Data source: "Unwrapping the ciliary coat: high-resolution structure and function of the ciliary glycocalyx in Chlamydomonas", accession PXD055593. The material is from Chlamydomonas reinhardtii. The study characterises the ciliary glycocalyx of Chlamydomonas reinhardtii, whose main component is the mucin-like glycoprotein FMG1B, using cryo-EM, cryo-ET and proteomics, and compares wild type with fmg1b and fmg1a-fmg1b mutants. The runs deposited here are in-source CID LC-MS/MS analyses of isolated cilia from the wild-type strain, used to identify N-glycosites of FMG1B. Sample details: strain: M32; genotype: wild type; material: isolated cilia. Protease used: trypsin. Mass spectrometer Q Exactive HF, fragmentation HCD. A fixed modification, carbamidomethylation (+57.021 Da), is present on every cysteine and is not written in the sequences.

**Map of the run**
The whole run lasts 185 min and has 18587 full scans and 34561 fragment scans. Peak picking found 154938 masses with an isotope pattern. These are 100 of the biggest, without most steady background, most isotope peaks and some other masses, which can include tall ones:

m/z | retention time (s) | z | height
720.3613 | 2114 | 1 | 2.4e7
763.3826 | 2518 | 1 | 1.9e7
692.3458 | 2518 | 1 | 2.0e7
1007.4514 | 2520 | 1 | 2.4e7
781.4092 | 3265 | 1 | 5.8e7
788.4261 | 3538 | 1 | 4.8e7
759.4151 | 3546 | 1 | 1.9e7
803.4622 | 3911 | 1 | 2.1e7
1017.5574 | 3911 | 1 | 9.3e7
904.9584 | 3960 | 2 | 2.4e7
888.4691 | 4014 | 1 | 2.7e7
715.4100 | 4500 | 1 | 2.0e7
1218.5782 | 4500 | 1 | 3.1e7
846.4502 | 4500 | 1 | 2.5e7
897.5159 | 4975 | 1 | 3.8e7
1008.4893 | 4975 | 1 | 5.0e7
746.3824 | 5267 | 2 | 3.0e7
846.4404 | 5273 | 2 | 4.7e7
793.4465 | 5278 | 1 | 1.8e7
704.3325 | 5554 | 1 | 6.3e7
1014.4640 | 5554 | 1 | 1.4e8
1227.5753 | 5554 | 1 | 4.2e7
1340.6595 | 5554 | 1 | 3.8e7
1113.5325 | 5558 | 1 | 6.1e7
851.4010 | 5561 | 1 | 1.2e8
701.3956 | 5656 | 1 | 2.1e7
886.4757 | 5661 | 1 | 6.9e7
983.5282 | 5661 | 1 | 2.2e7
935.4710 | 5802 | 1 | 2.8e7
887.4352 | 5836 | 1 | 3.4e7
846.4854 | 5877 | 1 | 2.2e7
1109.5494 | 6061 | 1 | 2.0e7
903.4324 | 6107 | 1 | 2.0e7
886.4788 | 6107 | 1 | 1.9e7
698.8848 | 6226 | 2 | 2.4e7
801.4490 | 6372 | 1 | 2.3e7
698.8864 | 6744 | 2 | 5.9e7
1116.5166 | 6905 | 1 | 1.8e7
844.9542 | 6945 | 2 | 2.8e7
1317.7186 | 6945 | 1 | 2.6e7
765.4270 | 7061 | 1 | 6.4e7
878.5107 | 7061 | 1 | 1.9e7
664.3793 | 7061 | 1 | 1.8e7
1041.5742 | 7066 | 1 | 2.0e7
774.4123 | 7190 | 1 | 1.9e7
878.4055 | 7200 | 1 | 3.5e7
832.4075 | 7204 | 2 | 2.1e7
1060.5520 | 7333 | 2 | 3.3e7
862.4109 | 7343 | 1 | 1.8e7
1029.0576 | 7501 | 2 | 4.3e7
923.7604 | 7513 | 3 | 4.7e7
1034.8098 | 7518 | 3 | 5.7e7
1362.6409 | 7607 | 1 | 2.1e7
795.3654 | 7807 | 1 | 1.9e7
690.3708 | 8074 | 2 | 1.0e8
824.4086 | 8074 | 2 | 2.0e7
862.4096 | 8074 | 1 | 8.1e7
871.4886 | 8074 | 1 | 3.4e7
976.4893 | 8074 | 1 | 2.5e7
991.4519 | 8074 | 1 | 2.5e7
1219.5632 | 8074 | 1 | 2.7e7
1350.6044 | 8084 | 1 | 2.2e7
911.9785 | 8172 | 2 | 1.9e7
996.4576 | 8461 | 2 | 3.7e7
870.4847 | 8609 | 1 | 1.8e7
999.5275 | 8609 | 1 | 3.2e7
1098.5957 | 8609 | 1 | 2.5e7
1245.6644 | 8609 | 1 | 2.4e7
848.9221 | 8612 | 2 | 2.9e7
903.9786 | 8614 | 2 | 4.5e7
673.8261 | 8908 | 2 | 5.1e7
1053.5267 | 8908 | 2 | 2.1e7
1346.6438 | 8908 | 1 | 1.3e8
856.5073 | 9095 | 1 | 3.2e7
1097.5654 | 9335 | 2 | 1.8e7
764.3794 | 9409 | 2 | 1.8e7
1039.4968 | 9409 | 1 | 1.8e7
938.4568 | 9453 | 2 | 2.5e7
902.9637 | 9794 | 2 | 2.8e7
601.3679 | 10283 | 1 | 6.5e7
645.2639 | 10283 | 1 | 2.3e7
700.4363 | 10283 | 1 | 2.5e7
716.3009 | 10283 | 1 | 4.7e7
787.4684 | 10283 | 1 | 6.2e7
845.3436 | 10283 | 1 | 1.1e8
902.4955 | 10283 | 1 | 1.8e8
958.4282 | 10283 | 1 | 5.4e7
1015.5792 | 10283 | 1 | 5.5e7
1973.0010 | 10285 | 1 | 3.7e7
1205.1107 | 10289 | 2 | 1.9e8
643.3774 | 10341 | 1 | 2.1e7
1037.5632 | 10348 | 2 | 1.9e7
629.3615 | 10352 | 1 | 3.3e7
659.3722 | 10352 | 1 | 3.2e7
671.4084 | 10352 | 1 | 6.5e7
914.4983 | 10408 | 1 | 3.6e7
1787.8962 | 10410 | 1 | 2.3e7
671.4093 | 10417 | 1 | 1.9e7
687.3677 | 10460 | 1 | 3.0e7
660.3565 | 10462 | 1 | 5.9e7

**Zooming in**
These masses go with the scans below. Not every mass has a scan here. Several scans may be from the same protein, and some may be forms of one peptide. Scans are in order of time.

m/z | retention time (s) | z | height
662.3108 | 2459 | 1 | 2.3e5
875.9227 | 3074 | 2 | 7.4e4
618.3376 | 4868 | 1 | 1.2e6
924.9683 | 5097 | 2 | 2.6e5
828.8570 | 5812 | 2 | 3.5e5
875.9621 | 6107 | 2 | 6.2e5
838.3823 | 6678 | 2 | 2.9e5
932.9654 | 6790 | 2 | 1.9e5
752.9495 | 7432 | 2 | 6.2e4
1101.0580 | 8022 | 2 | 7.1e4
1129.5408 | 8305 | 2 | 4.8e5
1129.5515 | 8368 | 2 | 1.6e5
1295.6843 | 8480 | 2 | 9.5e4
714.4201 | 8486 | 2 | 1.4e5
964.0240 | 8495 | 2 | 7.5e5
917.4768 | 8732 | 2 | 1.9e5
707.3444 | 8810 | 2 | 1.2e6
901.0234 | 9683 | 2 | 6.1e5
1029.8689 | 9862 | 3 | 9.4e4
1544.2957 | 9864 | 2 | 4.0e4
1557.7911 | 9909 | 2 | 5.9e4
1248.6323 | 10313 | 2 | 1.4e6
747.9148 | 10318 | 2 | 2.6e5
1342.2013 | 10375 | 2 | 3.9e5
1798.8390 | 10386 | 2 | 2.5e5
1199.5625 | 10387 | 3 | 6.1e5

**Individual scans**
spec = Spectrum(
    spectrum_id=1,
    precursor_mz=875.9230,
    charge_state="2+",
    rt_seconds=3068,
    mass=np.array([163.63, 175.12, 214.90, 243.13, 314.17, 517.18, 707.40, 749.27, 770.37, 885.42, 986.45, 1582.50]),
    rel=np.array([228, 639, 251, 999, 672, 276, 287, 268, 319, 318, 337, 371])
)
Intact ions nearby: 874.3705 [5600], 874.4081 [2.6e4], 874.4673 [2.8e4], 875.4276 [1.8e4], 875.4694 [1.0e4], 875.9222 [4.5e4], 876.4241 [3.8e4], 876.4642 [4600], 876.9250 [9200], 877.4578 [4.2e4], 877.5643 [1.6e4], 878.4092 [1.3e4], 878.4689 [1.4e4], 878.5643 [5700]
Top hit: IEALNSHTDEEVHTR
Match probability: 90%
Assigned peaks:
175.12,y1
770.37,y6
885.42,y7
986.45,y8
243.13,b2
314.17,b3

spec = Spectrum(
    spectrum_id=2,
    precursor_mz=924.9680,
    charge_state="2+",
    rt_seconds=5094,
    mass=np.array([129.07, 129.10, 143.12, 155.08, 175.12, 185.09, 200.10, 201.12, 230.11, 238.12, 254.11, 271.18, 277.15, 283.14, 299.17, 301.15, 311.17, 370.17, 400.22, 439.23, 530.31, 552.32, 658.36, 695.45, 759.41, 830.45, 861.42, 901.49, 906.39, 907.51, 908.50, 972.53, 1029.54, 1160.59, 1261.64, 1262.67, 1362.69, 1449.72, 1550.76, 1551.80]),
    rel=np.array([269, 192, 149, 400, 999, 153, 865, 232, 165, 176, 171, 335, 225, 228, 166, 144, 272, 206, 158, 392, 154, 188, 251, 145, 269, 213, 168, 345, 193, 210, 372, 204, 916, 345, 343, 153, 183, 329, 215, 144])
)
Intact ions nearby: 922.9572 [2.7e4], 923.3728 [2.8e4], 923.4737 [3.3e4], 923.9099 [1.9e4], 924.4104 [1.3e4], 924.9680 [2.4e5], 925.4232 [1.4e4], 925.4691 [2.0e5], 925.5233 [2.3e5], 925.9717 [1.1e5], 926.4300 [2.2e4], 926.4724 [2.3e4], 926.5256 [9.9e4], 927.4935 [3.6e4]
Top hit: AGAVTSTTMGAAATGAGALNR
Match probability: 99%
Assigned peaks:
175.12,y1
530.31,y5
658.36,y7
759.41,y8
830.45,y9
901.49,y10
972.53,y11
1029.54,y12
1160.59,y13
1261.64,y14
1362.69,y15
1449.72,y16
1550.76,y17
129.07,b2
200.10,b3
299.17,b4
400.22,b5
271.18,a4
201.12,internal-VT
230.11,internal-ATG
301.15,internal-AATG

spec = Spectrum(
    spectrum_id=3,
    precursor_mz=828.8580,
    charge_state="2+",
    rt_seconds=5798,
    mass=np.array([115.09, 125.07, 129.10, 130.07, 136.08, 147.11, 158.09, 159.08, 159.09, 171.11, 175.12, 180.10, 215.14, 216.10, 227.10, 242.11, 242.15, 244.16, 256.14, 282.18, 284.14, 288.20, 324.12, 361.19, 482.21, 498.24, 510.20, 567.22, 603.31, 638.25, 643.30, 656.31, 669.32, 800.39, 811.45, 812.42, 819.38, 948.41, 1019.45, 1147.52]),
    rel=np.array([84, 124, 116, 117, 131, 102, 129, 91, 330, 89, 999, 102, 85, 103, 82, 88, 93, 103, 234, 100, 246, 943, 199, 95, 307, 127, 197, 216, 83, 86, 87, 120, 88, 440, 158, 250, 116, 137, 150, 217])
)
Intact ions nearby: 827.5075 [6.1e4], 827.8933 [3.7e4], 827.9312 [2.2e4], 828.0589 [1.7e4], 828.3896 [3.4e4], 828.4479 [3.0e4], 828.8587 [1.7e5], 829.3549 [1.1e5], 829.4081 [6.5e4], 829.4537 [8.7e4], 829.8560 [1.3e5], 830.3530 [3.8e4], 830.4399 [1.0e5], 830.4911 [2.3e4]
Top hit: (pyro)-QDPWGAAEYSAHADR
Match probability: 99%
Assigned peaks:
175.12,y1
361.19,y3
498.24,y4
656.31,y6
819.38,y7
948.41,y8
1019.45,y9
1147.52,y11
324.12,b3
510.20,b4
567.22,b5
638.25,b6
158.09,y1-NH3
482.21,a4
159.08,internal-SA
256.14,internal-PW-CO
284.14,internal-PW
136.08,immonium Y
159.09,immonium W

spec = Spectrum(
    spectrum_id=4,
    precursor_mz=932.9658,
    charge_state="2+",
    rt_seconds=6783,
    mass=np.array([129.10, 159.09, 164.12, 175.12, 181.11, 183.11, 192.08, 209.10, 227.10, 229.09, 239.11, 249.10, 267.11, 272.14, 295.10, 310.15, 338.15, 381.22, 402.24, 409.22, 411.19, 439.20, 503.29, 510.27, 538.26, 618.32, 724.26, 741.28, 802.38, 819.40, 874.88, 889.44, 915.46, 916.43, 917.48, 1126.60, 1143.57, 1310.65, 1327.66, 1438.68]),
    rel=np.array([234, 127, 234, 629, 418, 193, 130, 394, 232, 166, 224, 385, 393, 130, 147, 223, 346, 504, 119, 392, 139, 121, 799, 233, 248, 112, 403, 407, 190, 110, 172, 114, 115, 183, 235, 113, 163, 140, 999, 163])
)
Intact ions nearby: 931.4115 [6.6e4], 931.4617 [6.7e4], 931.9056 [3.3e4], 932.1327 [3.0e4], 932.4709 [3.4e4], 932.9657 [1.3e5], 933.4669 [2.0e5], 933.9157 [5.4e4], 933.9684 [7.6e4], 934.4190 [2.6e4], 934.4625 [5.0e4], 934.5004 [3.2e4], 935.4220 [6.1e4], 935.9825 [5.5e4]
Top hit: VTAHEPSPEWLDTLNR
Match probability: 99%
Assigned peaks:
175.12,y1
402.24,y3
503.29,y4
618.32,y5
917.48,y7
1143.57,y9
1327.66,y11
409.22,b4
538.26,b5
819.40,b8
272.14,y2-NH3
1310.65,y11-NH3
1438.68,y12-H2O
183.11,b2-H2O
381.22,a4
510.27,a5
181.11,internal-AH-CO
209.10,internal-AH
227.10,internal-EP
239.11,internal-HE-CO
249.10,internal-HE-H2O
267.11,internal-HE
310.15,internal-TAH
338.15,internal-AHE
439.20,internal-TAHE
159.09,immonium W

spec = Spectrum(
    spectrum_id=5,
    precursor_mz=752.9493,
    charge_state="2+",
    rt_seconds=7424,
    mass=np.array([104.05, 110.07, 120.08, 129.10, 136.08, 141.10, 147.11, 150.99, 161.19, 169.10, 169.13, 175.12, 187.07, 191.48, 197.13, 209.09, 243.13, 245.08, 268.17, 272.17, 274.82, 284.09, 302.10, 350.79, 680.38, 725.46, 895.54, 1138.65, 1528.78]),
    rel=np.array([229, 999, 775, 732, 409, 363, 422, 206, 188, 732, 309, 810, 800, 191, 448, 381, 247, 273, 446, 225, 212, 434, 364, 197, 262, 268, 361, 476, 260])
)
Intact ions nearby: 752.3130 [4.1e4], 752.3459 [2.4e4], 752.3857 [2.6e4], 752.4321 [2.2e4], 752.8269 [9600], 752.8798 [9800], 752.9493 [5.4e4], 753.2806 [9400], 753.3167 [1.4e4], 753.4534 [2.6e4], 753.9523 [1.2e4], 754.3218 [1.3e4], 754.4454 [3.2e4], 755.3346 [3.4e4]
Top hit: VPAVTAAPALLTAPGR
Match probability: 90%
Assigned peaks:
175.12,y1
895.54,y9
1138.65,y12
197.13,b2
268.17,b3
169.13,a2

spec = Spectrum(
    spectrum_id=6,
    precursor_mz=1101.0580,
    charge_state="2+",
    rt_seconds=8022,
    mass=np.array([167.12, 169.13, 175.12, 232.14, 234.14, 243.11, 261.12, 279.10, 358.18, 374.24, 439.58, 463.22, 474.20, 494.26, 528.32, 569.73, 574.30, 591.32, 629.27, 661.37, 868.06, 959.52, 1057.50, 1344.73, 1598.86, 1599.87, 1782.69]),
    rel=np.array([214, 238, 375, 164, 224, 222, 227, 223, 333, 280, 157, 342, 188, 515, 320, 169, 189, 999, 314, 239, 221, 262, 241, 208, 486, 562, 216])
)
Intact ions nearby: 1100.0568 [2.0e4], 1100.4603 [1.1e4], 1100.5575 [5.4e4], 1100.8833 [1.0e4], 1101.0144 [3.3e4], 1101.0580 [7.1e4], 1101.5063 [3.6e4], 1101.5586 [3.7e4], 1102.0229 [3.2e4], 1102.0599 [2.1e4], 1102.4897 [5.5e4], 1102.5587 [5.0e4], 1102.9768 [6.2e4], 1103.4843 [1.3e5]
Top hit: SQSGGGQPSAAALEAQVAQLSSR via the M+1 peak
Match probability: 60%
Assigned peaks:
175.12,y1
661.37,y6
959.52,y9
1598.86,y16
474.20,b6
1599.87,y16 M+1

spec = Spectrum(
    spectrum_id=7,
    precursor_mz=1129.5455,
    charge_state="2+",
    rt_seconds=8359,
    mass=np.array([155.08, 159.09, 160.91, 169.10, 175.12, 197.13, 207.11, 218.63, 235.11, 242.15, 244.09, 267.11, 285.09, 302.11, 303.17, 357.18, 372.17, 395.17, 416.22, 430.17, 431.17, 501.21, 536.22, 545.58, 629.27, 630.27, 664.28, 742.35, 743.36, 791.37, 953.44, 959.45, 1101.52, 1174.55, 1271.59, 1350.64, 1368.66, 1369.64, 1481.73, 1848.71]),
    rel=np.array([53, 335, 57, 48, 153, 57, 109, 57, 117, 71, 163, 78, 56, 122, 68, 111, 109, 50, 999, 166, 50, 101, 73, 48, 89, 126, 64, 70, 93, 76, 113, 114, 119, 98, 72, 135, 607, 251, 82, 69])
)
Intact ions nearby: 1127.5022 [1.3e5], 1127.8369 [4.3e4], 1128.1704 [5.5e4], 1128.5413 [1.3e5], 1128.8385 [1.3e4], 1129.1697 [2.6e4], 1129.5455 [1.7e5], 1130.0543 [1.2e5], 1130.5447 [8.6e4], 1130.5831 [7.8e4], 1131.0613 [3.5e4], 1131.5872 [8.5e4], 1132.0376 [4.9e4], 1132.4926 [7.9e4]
Top hit: AYWDQIIPPGSAPAPYDGPSR
Match probability: 99%
Assigned peaks:
175.12,y1
416.22,y4
791.37,y7
959.45,y9
1174.55,y12
1271.59,y13
1368.66,y14
1481.73,y15
235.11,b2
536.22,b4
664.28,b5
1350.64,y14-H2O
207.11,a2
155.08,internal-PG
169.10,internal-AP
242.15,internal-QI
244.09,internal-DQ
302.11,internal-WD
357.18,internal-DQI
430.17,internal-WDQ
159.09,immonium W

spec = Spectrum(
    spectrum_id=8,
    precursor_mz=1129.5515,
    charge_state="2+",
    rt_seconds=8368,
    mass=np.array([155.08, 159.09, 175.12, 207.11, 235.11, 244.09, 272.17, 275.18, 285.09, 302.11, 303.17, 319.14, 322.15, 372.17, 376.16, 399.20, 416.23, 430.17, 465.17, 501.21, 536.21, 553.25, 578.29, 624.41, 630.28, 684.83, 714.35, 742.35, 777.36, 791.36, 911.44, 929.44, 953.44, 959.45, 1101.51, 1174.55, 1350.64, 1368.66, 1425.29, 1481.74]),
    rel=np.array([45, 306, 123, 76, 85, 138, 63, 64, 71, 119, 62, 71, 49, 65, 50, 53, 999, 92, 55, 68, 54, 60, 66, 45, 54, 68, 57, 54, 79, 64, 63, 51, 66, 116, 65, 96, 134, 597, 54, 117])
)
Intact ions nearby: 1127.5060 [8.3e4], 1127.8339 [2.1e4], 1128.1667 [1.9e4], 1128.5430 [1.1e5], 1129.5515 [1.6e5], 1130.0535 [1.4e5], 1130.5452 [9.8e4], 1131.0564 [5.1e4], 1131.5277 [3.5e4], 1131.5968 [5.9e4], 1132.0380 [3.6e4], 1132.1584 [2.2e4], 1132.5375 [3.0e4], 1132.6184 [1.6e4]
The same precursor as scan 7 and at about the same time. The peaks in common include scan 7's b4, y1, y4, y7, y9, y12, y14 and y15.
Top hit: AYWDQIIPPGSAPAPYDGPSR
Match probability: 90%
Assigned peaks:
175.12,y1
416.23,y4
791.36,y7
959.45,y9
1174.55,y12
1368.66,y14
684.83,y14^2+
1481.74,y15
235.11,b2
536.21,b4
777.36,b6
399.20,y4-NH3
1350.64,y14-H2O
207.11,a2
155.08,internal-PG
244.09,internal-DQ
302.11,internal-WD
430.17,internal-WDQ
465.17,internal-YWD
159.09,immonium W

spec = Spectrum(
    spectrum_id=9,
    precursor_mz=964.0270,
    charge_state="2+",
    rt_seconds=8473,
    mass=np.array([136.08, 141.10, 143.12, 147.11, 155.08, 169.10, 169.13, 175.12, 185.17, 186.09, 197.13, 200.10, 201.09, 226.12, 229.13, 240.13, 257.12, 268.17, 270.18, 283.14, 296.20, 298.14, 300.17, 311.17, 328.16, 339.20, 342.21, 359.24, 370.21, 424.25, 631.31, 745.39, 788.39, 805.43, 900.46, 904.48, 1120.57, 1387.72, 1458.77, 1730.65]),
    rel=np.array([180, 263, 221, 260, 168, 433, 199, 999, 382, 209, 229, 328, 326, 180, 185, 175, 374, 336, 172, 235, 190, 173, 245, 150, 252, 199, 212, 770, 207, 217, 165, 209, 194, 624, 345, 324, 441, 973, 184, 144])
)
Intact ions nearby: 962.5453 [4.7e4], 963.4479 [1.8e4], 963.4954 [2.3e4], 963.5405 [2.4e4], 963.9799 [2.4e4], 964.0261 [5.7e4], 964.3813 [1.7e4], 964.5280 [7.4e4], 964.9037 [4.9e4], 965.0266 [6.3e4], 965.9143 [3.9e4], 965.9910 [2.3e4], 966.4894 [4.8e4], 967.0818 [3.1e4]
Top hit: LVGAGAAPAVSEVPFSDALR
Match probability: 90%
Assigned peaks:
175.12,y1
359.24,y3
805.43,y7
904.48,y8
1120.57,y10
1387.72,y13
1458.77,y14
270.18,b3
342.21,y3-NH3
788.39,y7-NH3
185.17,a2
141.10,internal-AP-CO
169.10,internal-AP
169.13,internal-VP-CO
186.09,internal-GAG
197.13,internal-VP
200.10,internal-AGA
240.13,internal-AAP
257.12,internal-GAGA
268.17,internal-PAV
311.17,internal-AAPA
339.20,internal-APAV
631.31,internal-PFSDAL

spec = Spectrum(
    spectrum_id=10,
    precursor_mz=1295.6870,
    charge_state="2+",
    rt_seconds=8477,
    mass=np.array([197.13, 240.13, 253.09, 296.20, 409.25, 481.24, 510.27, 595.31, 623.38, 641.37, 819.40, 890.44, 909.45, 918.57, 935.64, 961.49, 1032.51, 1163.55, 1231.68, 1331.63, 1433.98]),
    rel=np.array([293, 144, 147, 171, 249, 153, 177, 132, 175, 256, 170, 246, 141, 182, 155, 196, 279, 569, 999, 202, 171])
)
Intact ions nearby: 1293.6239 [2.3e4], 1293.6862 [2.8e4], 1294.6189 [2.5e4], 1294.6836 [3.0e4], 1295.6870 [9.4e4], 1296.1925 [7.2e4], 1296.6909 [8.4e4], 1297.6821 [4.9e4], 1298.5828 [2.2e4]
Top hit: LVDHGPEAAAAMPAVQNPVVTLYVK
Match probability: 90%
Assigned peaks:
409.25,y3
623.38,y5
918.57,y8
819.40,b8
890.44,b9
961.49,b10
1032.51,b11
1163.55,b12
1331.63,b14
197.13,internal-PV
253.09,internal-DH
296.20,internal-PVV
510.27,internal-PAVQN

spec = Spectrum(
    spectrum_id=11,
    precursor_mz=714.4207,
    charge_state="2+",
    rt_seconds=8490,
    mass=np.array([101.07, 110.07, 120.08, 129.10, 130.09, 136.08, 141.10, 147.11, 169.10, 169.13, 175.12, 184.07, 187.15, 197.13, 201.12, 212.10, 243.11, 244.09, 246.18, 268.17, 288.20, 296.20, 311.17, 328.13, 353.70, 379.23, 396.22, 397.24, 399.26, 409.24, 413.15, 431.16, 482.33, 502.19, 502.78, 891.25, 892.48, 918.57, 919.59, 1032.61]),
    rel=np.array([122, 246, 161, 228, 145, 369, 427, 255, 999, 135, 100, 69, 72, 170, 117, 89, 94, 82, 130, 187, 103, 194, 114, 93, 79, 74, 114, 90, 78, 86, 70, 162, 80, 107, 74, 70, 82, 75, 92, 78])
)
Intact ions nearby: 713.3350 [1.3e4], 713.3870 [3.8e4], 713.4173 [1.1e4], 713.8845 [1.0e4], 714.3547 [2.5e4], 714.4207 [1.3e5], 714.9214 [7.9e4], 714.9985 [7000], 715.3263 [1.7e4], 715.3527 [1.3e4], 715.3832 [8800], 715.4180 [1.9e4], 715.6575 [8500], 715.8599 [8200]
Compared with scan 10, this peptide measures about 1162.53 Da lighter. The peaks in common include scan 10's y3 and y8. Shifted by that mass: that scan's b14 to 169.10 (b2 here).
Top hit: PAVQNPVVTLYVK
Match probability: 99%
Assigned peaks:
147.11,y1
246.18,y2
409.24,y3
918.57,y8
1032.61,y9
169.10,b2
268.17,b3
396.22,b4
129.10,y1-H2O
130.09,y1-NH3
141.10,a2
169.13,internal-PV-CO
197.13,internal-PV
201.12,internal-VT
212.10,internal-NP
243.11,internal-QN
296.20,internal-PVV
311.17,internal-NPV
397.24,internal-PVVT
101.07,immonium Q
136.08,immonium Y

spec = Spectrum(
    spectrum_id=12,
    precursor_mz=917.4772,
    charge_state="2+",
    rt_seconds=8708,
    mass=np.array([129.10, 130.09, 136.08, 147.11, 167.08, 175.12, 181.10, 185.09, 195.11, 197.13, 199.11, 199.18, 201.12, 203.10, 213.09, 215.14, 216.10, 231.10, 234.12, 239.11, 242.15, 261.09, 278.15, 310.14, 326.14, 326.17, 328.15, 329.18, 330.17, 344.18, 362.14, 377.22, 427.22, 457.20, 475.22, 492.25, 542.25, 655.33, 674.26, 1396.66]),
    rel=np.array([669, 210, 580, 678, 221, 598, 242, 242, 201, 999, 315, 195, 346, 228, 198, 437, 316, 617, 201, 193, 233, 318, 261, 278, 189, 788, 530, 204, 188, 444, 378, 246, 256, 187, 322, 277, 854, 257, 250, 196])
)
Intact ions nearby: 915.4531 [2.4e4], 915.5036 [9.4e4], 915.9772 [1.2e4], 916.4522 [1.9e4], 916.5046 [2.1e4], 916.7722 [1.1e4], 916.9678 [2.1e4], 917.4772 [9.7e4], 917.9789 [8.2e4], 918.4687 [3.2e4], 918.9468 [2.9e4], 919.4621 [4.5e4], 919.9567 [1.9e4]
Top hit: ITEMLSQLPTEVDVMK
Match probability: 90%
Assigned peaks:
147.11,y1
278.15,y2
377.22,y3
492.25,y4
215.14,b2
344.18,b3
475.22,b4
129.10,y1-H2O
130.09,y1-NH3
197.13,b2-H2O
326.17,b3-H2O
310.14,internal-PTE-H2O
328.15,internal-PTE
329.18,internal-LSQ
330.17,internal-TEV
362.14,internal-TEM
427.22,internal-PTEV
542.25,internal-PTEVD

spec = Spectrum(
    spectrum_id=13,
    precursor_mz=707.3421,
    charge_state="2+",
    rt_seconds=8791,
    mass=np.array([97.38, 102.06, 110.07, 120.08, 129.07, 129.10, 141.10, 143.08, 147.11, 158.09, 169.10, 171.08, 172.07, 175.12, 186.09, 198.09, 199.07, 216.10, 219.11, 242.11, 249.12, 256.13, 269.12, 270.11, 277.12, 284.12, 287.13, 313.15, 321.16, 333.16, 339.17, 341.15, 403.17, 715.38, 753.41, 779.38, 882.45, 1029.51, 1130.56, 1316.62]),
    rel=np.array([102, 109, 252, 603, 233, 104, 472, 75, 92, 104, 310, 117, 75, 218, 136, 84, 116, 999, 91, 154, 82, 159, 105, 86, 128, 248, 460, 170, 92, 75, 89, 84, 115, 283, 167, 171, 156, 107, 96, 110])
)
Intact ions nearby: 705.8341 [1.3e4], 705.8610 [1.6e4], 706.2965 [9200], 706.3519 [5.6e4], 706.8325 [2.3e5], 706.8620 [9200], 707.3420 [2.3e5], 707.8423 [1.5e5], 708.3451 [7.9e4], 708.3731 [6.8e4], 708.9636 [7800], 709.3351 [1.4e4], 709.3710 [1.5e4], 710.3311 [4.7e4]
Top hit: PADTFEGQFVFR
Match probability: 99%
Assigned peaks:
175.12,y1
753.41,y6
882.45,y7
1029.51,y8
1130.56,y9
1316.62,y11
169.10,b2
284.12,b3
158.09,y1-NH3
141.10,a2
256.13,a3
333.16,internal-GQF
102.06,immonium E
120.08,immonium F

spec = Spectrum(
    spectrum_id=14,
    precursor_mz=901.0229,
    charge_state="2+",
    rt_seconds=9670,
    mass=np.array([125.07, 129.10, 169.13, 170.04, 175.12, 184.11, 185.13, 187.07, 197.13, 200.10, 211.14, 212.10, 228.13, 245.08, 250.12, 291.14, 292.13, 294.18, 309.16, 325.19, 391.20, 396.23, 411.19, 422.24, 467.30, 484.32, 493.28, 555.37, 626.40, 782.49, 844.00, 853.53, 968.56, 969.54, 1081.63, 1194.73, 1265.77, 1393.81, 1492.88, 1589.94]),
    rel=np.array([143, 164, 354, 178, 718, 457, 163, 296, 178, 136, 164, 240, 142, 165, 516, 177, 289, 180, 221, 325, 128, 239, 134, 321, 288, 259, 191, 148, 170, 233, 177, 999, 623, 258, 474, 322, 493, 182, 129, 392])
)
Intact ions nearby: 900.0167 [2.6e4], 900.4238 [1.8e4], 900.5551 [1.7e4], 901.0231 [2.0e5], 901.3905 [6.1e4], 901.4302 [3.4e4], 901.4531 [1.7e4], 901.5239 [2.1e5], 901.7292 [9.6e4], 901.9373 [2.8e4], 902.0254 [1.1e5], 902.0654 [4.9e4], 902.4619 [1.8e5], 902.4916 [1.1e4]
Top hit: NPPVQALLDAGVAAPLVR
Match probability: 99%
Assigned peaks:
175.12,y1
484.32,y4
555.37,y5
626.40,y6
782.49,y8
853.53,y9
968.56,y10
1081.63,y11
1194.73,y12
1265.77,y13
1393.81,y14
1492.88,y15
1589.94,y16
844.00,y17^2+
212.10,b2
309.16,b3
467.30,y4-NH3
291.14,b3-H2O
292.13,b3-NH3
391.20,b4-NH3
184.11,a2
169.13,internal-PV-CO
185.13,internal-AL
187.07,internal-DA
197.13,internal-PV
200.10,internal-QA
211.14,internal-PL
228.13,internal-VQ
294.18,internal-PPV
325.19,internal-PVQ
396.23,internal-PVQA
422.24,internal-PPVQ
493.28,internal-PPVQA

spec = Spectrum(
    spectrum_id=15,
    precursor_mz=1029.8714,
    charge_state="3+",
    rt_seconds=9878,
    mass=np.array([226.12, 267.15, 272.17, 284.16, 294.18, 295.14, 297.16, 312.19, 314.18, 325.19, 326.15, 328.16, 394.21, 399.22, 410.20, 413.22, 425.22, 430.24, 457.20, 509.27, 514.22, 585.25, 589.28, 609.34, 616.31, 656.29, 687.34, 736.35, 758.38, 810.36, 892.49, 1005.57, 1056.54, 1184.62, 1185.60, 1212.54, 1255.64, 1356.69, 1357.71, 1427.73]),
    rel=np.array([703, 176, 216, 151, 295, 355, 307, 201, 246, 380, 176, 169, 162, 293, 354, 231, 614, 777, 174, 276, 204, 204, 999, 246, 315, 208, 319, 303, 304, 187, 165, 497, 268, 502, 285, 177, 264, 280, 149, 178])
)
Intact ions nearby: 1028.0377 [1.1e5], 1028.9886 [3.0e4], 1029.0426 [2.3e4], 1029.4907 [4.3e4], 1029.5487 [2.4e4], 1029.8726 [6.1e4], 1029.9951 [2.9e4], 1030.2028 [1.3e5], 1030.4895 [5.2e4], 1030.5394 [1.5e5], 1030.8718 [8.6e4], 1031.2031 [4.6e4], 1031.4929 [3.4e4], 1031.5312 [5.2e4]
Top hit: LAPAGAQPSVLPPMMGAAATAGANALAAGEPSAR
Match probability: 90%
Assigned peaks:
430.24,y4
616.31,y6
687.34,y7
758.38,y8
1056.54,y11
1184.62,y13
1255.64,y14
1356.69,y15
1427.73,y16
609.34,b7
892.49,b10
1005.57,b11
413.22,y4-NH3
226.12,internal-PAG
284.16,internal-PSV
297.16,internal-AQP
326.15,internal-PPM
328.16,internal-AGAQ
425.22,internal-PAGAQ
514.22,internal-PPMMG
585.25,internal-PPMMGA

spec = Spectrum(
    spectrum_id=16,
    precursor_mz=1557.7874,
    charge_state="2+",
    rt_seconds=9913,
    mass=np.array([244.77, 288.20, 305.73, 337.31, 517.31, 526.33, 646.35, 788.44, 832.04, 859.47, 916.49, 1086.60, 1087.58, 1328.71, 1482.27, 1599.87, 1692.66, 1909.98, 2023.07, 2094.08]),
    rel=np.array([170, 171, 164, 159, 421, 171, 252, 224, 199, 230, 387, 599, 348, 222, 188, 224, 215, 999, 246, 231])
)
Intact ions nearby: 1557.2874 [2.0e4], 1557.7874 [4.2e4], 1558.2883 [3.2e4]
Top hit: LLGASAGADEAAIGGGGM(ox)GGGVLEGLGAAAESAALR via the M+1 peak
Match probability: 60%
Assigned peaks:
288.20,y2
517.31,y5
646.35,y6
788.44,y8
859.47,y9
916.49,y10
1086.60,y12
1328.71,y14
1909.98,y23-CH4SO
2023.07,y24-CH4SO

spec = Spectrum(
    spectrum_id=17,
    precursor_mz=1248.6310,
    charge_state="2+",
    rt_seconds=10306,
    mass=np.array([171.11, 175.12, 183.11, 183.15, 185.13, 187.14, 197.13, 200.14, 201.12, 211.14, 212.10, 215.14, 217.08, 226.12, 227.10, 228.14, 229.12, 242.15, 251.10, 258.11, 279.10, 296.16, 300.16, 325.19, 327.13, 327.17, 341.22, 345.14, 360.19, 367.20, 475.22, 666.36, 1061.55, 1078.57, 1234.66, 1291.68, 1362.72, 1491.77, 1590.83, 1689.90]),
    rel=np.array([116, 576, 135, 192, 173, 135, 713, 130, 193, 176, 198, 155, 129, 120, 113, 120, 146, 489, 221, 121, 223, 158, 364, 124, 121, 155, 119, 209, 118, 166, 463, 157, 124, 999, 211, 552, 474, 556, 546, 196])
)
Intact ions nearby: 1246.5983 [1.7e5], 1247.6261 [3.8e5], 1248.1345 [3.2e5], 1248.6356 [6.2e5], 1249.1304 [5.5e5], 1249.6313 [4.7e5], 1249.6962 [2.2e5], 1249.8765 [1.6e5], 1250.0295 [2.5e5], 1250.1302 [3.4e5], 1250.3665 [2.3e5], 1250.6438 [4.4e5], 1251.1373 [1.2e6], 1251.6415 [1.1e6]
Top hit: ALDYSEQVVEAGGVPAMLSYLQR
Match probability: 99%
Assigned peaks:
175.12,y1
666.36,y5
1078.57,y9
1234.66,y11
1291.68,y12
1362.72,y13
1491.77,y14
1590.83,y15
1689.90,y16
185.13,b2
300.16,b3
1061.55,y9-NH3
183.11,internal-LS-H2O
197.13,internal-VP
200.14,internal-QV-CO
201.12,internal-LS
217.08,internal-SE
228.14,internal-QV
229.12,internal-LD
242.15,internal-LQ
251.10,internal-YS
258.11,internal-EQ
279.10,internal-DY
325.19,internal-GVPA
327.13,internal-SEQ-H2O
345.14,internal-SEQ

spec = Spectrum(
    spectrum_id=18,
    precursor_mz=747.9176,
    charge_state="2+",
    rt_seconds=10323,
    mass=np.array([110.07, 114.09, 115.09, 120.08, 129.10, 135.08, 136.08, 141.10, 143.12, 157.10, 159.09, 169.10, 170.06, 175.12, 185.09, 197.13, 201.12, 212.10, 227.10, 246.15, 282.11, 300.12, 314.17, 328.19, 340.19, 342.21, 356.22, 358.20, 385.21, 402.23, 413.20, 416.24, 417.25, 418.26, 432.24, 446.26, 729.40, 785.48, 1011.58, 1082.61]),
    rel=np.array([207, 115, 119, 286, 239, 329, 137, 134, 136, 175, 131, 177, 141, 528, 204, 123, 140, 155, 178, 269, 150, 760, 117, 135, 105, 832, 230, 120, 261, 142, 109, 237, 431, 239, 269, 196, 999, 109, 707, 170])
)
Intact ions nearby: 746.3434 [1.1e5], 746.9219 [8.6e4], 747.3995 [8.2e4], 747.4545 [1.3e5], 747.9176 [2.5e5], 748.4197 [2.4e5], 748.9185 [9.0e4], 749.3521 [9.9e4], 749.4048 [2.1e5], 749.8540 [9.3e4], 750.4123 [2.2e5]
Top hit: PSDIAPELAELIAR
Match probability: 99%
Assigned peaks:
175.12,y1
246.15,y2
785.48,y7
1011.58,y9
1082.61,y10
185.09,b2
300.12,b3
413.20,b4
282.11,b3-H2O
157.10,a2
385.21,a4
314.17,internal-ELA
340.19,internal-PEL

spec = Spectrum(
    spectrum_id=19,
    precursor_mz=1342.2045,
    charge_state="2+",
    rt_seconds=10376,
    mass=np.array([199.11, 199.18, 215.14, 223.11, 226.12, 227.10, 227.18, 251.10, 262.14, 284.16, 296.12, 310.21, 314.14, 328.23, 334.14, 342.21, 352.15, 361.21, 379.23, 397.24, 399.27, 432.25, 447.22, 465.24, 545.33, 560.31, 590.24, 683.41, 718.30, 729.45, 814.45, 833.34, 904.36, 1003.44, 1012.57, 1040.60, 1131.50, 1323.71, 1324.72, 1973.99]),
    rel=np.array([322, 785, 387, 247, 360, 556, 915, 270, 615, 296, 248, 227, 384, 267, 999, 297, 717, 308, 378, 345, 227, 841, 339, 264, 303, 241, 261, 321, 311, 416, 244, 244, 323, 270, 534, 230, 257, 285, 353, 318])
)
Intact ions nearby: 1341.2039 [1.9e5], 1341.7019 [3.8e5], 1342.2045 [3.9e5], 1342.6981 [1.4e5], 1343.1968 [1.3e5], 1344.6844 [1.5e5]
Top hit: IITSYMPESFEQDAVQIALIAVDK via the M+2 peak
Match probability: 80%
Alternatives: IITSYMPESFEQDAVQ(deam)IALIAVDK via the M+1 peak (prob. 5%)
Assigned peaks for the leading candidate:
262.14,y2
361.21,y3
432.25,y4
545.33,y5
729.45,y7
227.18,b2
328.23,b3
310.21,b3-H2O
397.24,b4-H2O
560.31,b5-H2O
199.18,a2
296.12,internal-PES-H2O
314.14,internal-PES
334.14,internal-TSY-H2O
352.15,internal-TSY
718.30,internal-PESFEQ

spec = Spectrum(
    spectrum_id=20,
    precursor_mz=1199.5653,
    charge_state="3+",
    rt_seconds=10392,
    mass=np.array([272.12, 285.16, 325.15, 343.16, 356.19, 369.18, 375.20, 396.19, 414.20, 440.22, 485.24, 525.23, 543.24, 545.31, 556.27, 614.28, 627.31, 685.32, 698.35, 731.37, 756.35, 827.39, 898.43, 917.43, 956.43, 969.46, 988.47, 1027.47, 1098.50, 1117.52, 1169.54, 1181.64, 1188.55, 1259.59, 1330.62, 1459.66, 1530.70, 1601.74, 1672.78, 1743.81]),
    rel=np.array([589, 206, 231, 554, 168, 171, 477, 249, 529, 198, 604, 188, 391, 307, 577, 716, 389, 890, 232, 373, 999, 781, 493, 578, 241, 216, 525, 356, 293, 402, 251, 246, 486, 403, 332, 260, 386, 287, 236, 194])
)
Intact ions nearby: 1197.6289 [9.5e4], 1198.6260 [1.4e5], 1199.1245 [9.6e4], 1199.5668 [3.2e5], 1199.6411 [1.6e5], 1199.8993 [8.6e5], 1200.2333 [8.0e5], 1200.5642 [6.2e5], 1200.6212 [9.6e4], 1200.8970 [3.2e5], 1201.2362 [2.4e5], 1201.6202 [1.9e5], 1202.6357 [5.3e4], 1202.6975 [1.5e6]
Top hit: AAAEAEAAAAAEAAAEAAAEAAAAAAEAAAEAGEGEAVAER
Match probability: 90%
Assigned peaks:
375.20,y3
545.31,y5
731.37,y7
917.43,y9
988.47,y10
1117.52,y11
1188.55,y12
1259.59,y13
1330.62,y14
1459.66,y15
1530.70,y16
1601.74,y17
1672.78,y18
1743.81,y19
343.16,b4
414.20,b5
543.24,b6
614.28,b7
685.32,b8
756.35,b9
827.39,b10
898.43,b11
1027.47,b12
1098.50,b13
1169.54,b14
325.15,b4-H2O
396.19,b5-H2O
525.23,b6-H2O
272.12,internal-AAE
285.16,internal-AAAA

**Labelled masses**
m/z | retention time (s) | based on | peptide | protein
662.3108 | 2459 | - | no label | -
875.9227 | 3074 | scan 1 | IEALNSHTDEEVHTR | Importin subunit alpha (A0A2K3E1G3)
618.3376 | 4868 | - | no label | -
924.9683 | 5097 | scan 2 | AGAVTSTTMGAAATGAGALNR | PAS domain-containing protein (A0A2K3DGM5)
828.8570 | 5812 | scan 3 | (pyro)-QDPWGAAEYSAHADR | PAS domain-containing protein (A0A2K3DGM5)
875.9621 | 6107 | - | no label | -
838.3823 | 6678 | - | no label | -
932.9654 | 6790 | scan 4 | VTAHEPSPEWLDTLNR | Flagellar associated protein (A0A2K3DQN7)
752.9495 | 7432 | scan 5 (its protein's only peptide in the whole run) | VPAVTAAPALLTAPGR | Uncharacterized protein (A0A2K3DU89) (rests on one peptide)
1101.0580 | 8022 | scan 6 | SQSGGGQPSAAALEAQVAQLSSR via the M+1 peak (uncertain) | Importin subunit alpha (A0A2K3E1G3), if the peptide is right
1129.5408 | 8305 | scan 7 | AYWDQIIPPGSAPAPYDGPSR | Microtubule-associated protein EB1 (Q84TR5)
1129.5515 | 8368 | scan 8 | AYWDQIIPPGSAPAPYDGPSR | Microtubule-associated protein EB1 (Q84TR5)
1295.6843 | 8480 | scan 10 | LVDHGPEAAAAMPAVQNPVVTLYVK | Importin subunit alpha (A0A2K3E1G3)
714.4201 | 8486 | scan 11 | PAVQNPVVTLYVK | Importin subunit alpha (A0A2K3E1G3)
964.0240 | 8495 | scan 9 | LVGAGAAPAVSEVPFSDALR | WW domain-containing protein (A0A2K3DP80)
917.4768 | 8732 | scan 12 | ITEMLSQLPTEVDVMK | PAS domain-containing protein (A0A2K3DGM5)
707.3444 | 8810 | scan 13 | PADTFEGQFVFR | PAS domain-containing protein (A0A2K3DGM5)
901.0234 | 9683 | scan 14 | NPPVQALLDAGVAAPLVR | Importin subunit alpha (A0A2K3E1G3)
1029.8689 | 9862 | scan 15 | LAPAGAQPSVLPPMMGAAATAGANALAAGEPSAR | PAS domain-containing protein (A0A2K3DGM5)
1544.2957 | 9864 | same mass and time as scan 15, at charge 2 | LAPAGAQPSVLPPMMGAAATAGANALAAGEPSAR | PAS domain-containing protein (A0A2K3DGM5)
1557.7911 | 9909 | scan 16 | LLGASAGADEAAIGGGGM(ox)GGGVLEGLGAAAESAALR via the M+1 peak (uncertain) | PAS domain-containing protein (A0A2K3DGM5), if the peptide is right
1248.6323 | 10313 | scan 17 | ALDYSEQVVEAGGVPAMLSYLQR | Importin subunit alpha (A0A2K3E1G3)
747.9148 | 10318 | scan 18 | PSDIAPELAELIAR | WW domain-containing protein (A0A2K3DP80)
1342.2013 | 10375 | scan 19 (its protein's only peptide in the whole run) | IITSYMPESFEQDAVQIALIAVDK via the M+2 peak (uncertain) | Dynein 11 kDa light chain, flagellar outer arm (Q39579) (rests on one peptide)
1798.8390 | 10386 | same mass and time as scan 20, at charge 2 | AAAEAEAAAAAEAAAEAAAEAAAAAAEAAAEAGEGEAVAER | -
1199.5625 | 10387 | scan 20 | AAAEAEAAAAAEAAAEAAAEAAAAAAEAAAEAGEGEAVAER | -

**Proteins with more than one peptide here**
- Scans 1, 10, 11, 14 and 17: 5 peptides of Importin subunit alpha (CHLRE_02g094350v5, A0A2K3E1G3). These scans cover residues 263-280, 510-532, 663-687 and 694-708 of its 721 residues. Scan 6 may belong here too.
- Scans 2, 3, 12, 13 and 15: 5 peptides of PAS domain-containing protein (CHLRE_08g362100v5, A0A2K3DGM5). These scans cover residues 568-582, 1178-1198, 1553-1586, 2151-2162 and 2724-2739 of its 2848 residues. Scan 16 may belong here too.
- Scans 9 and 18: 2 peptides of WW domain-containing protein (CHLRE_06g278234v5, A0A2K3DP80). These scans cover residues 115-128 and 152-171 of its 1079 residues.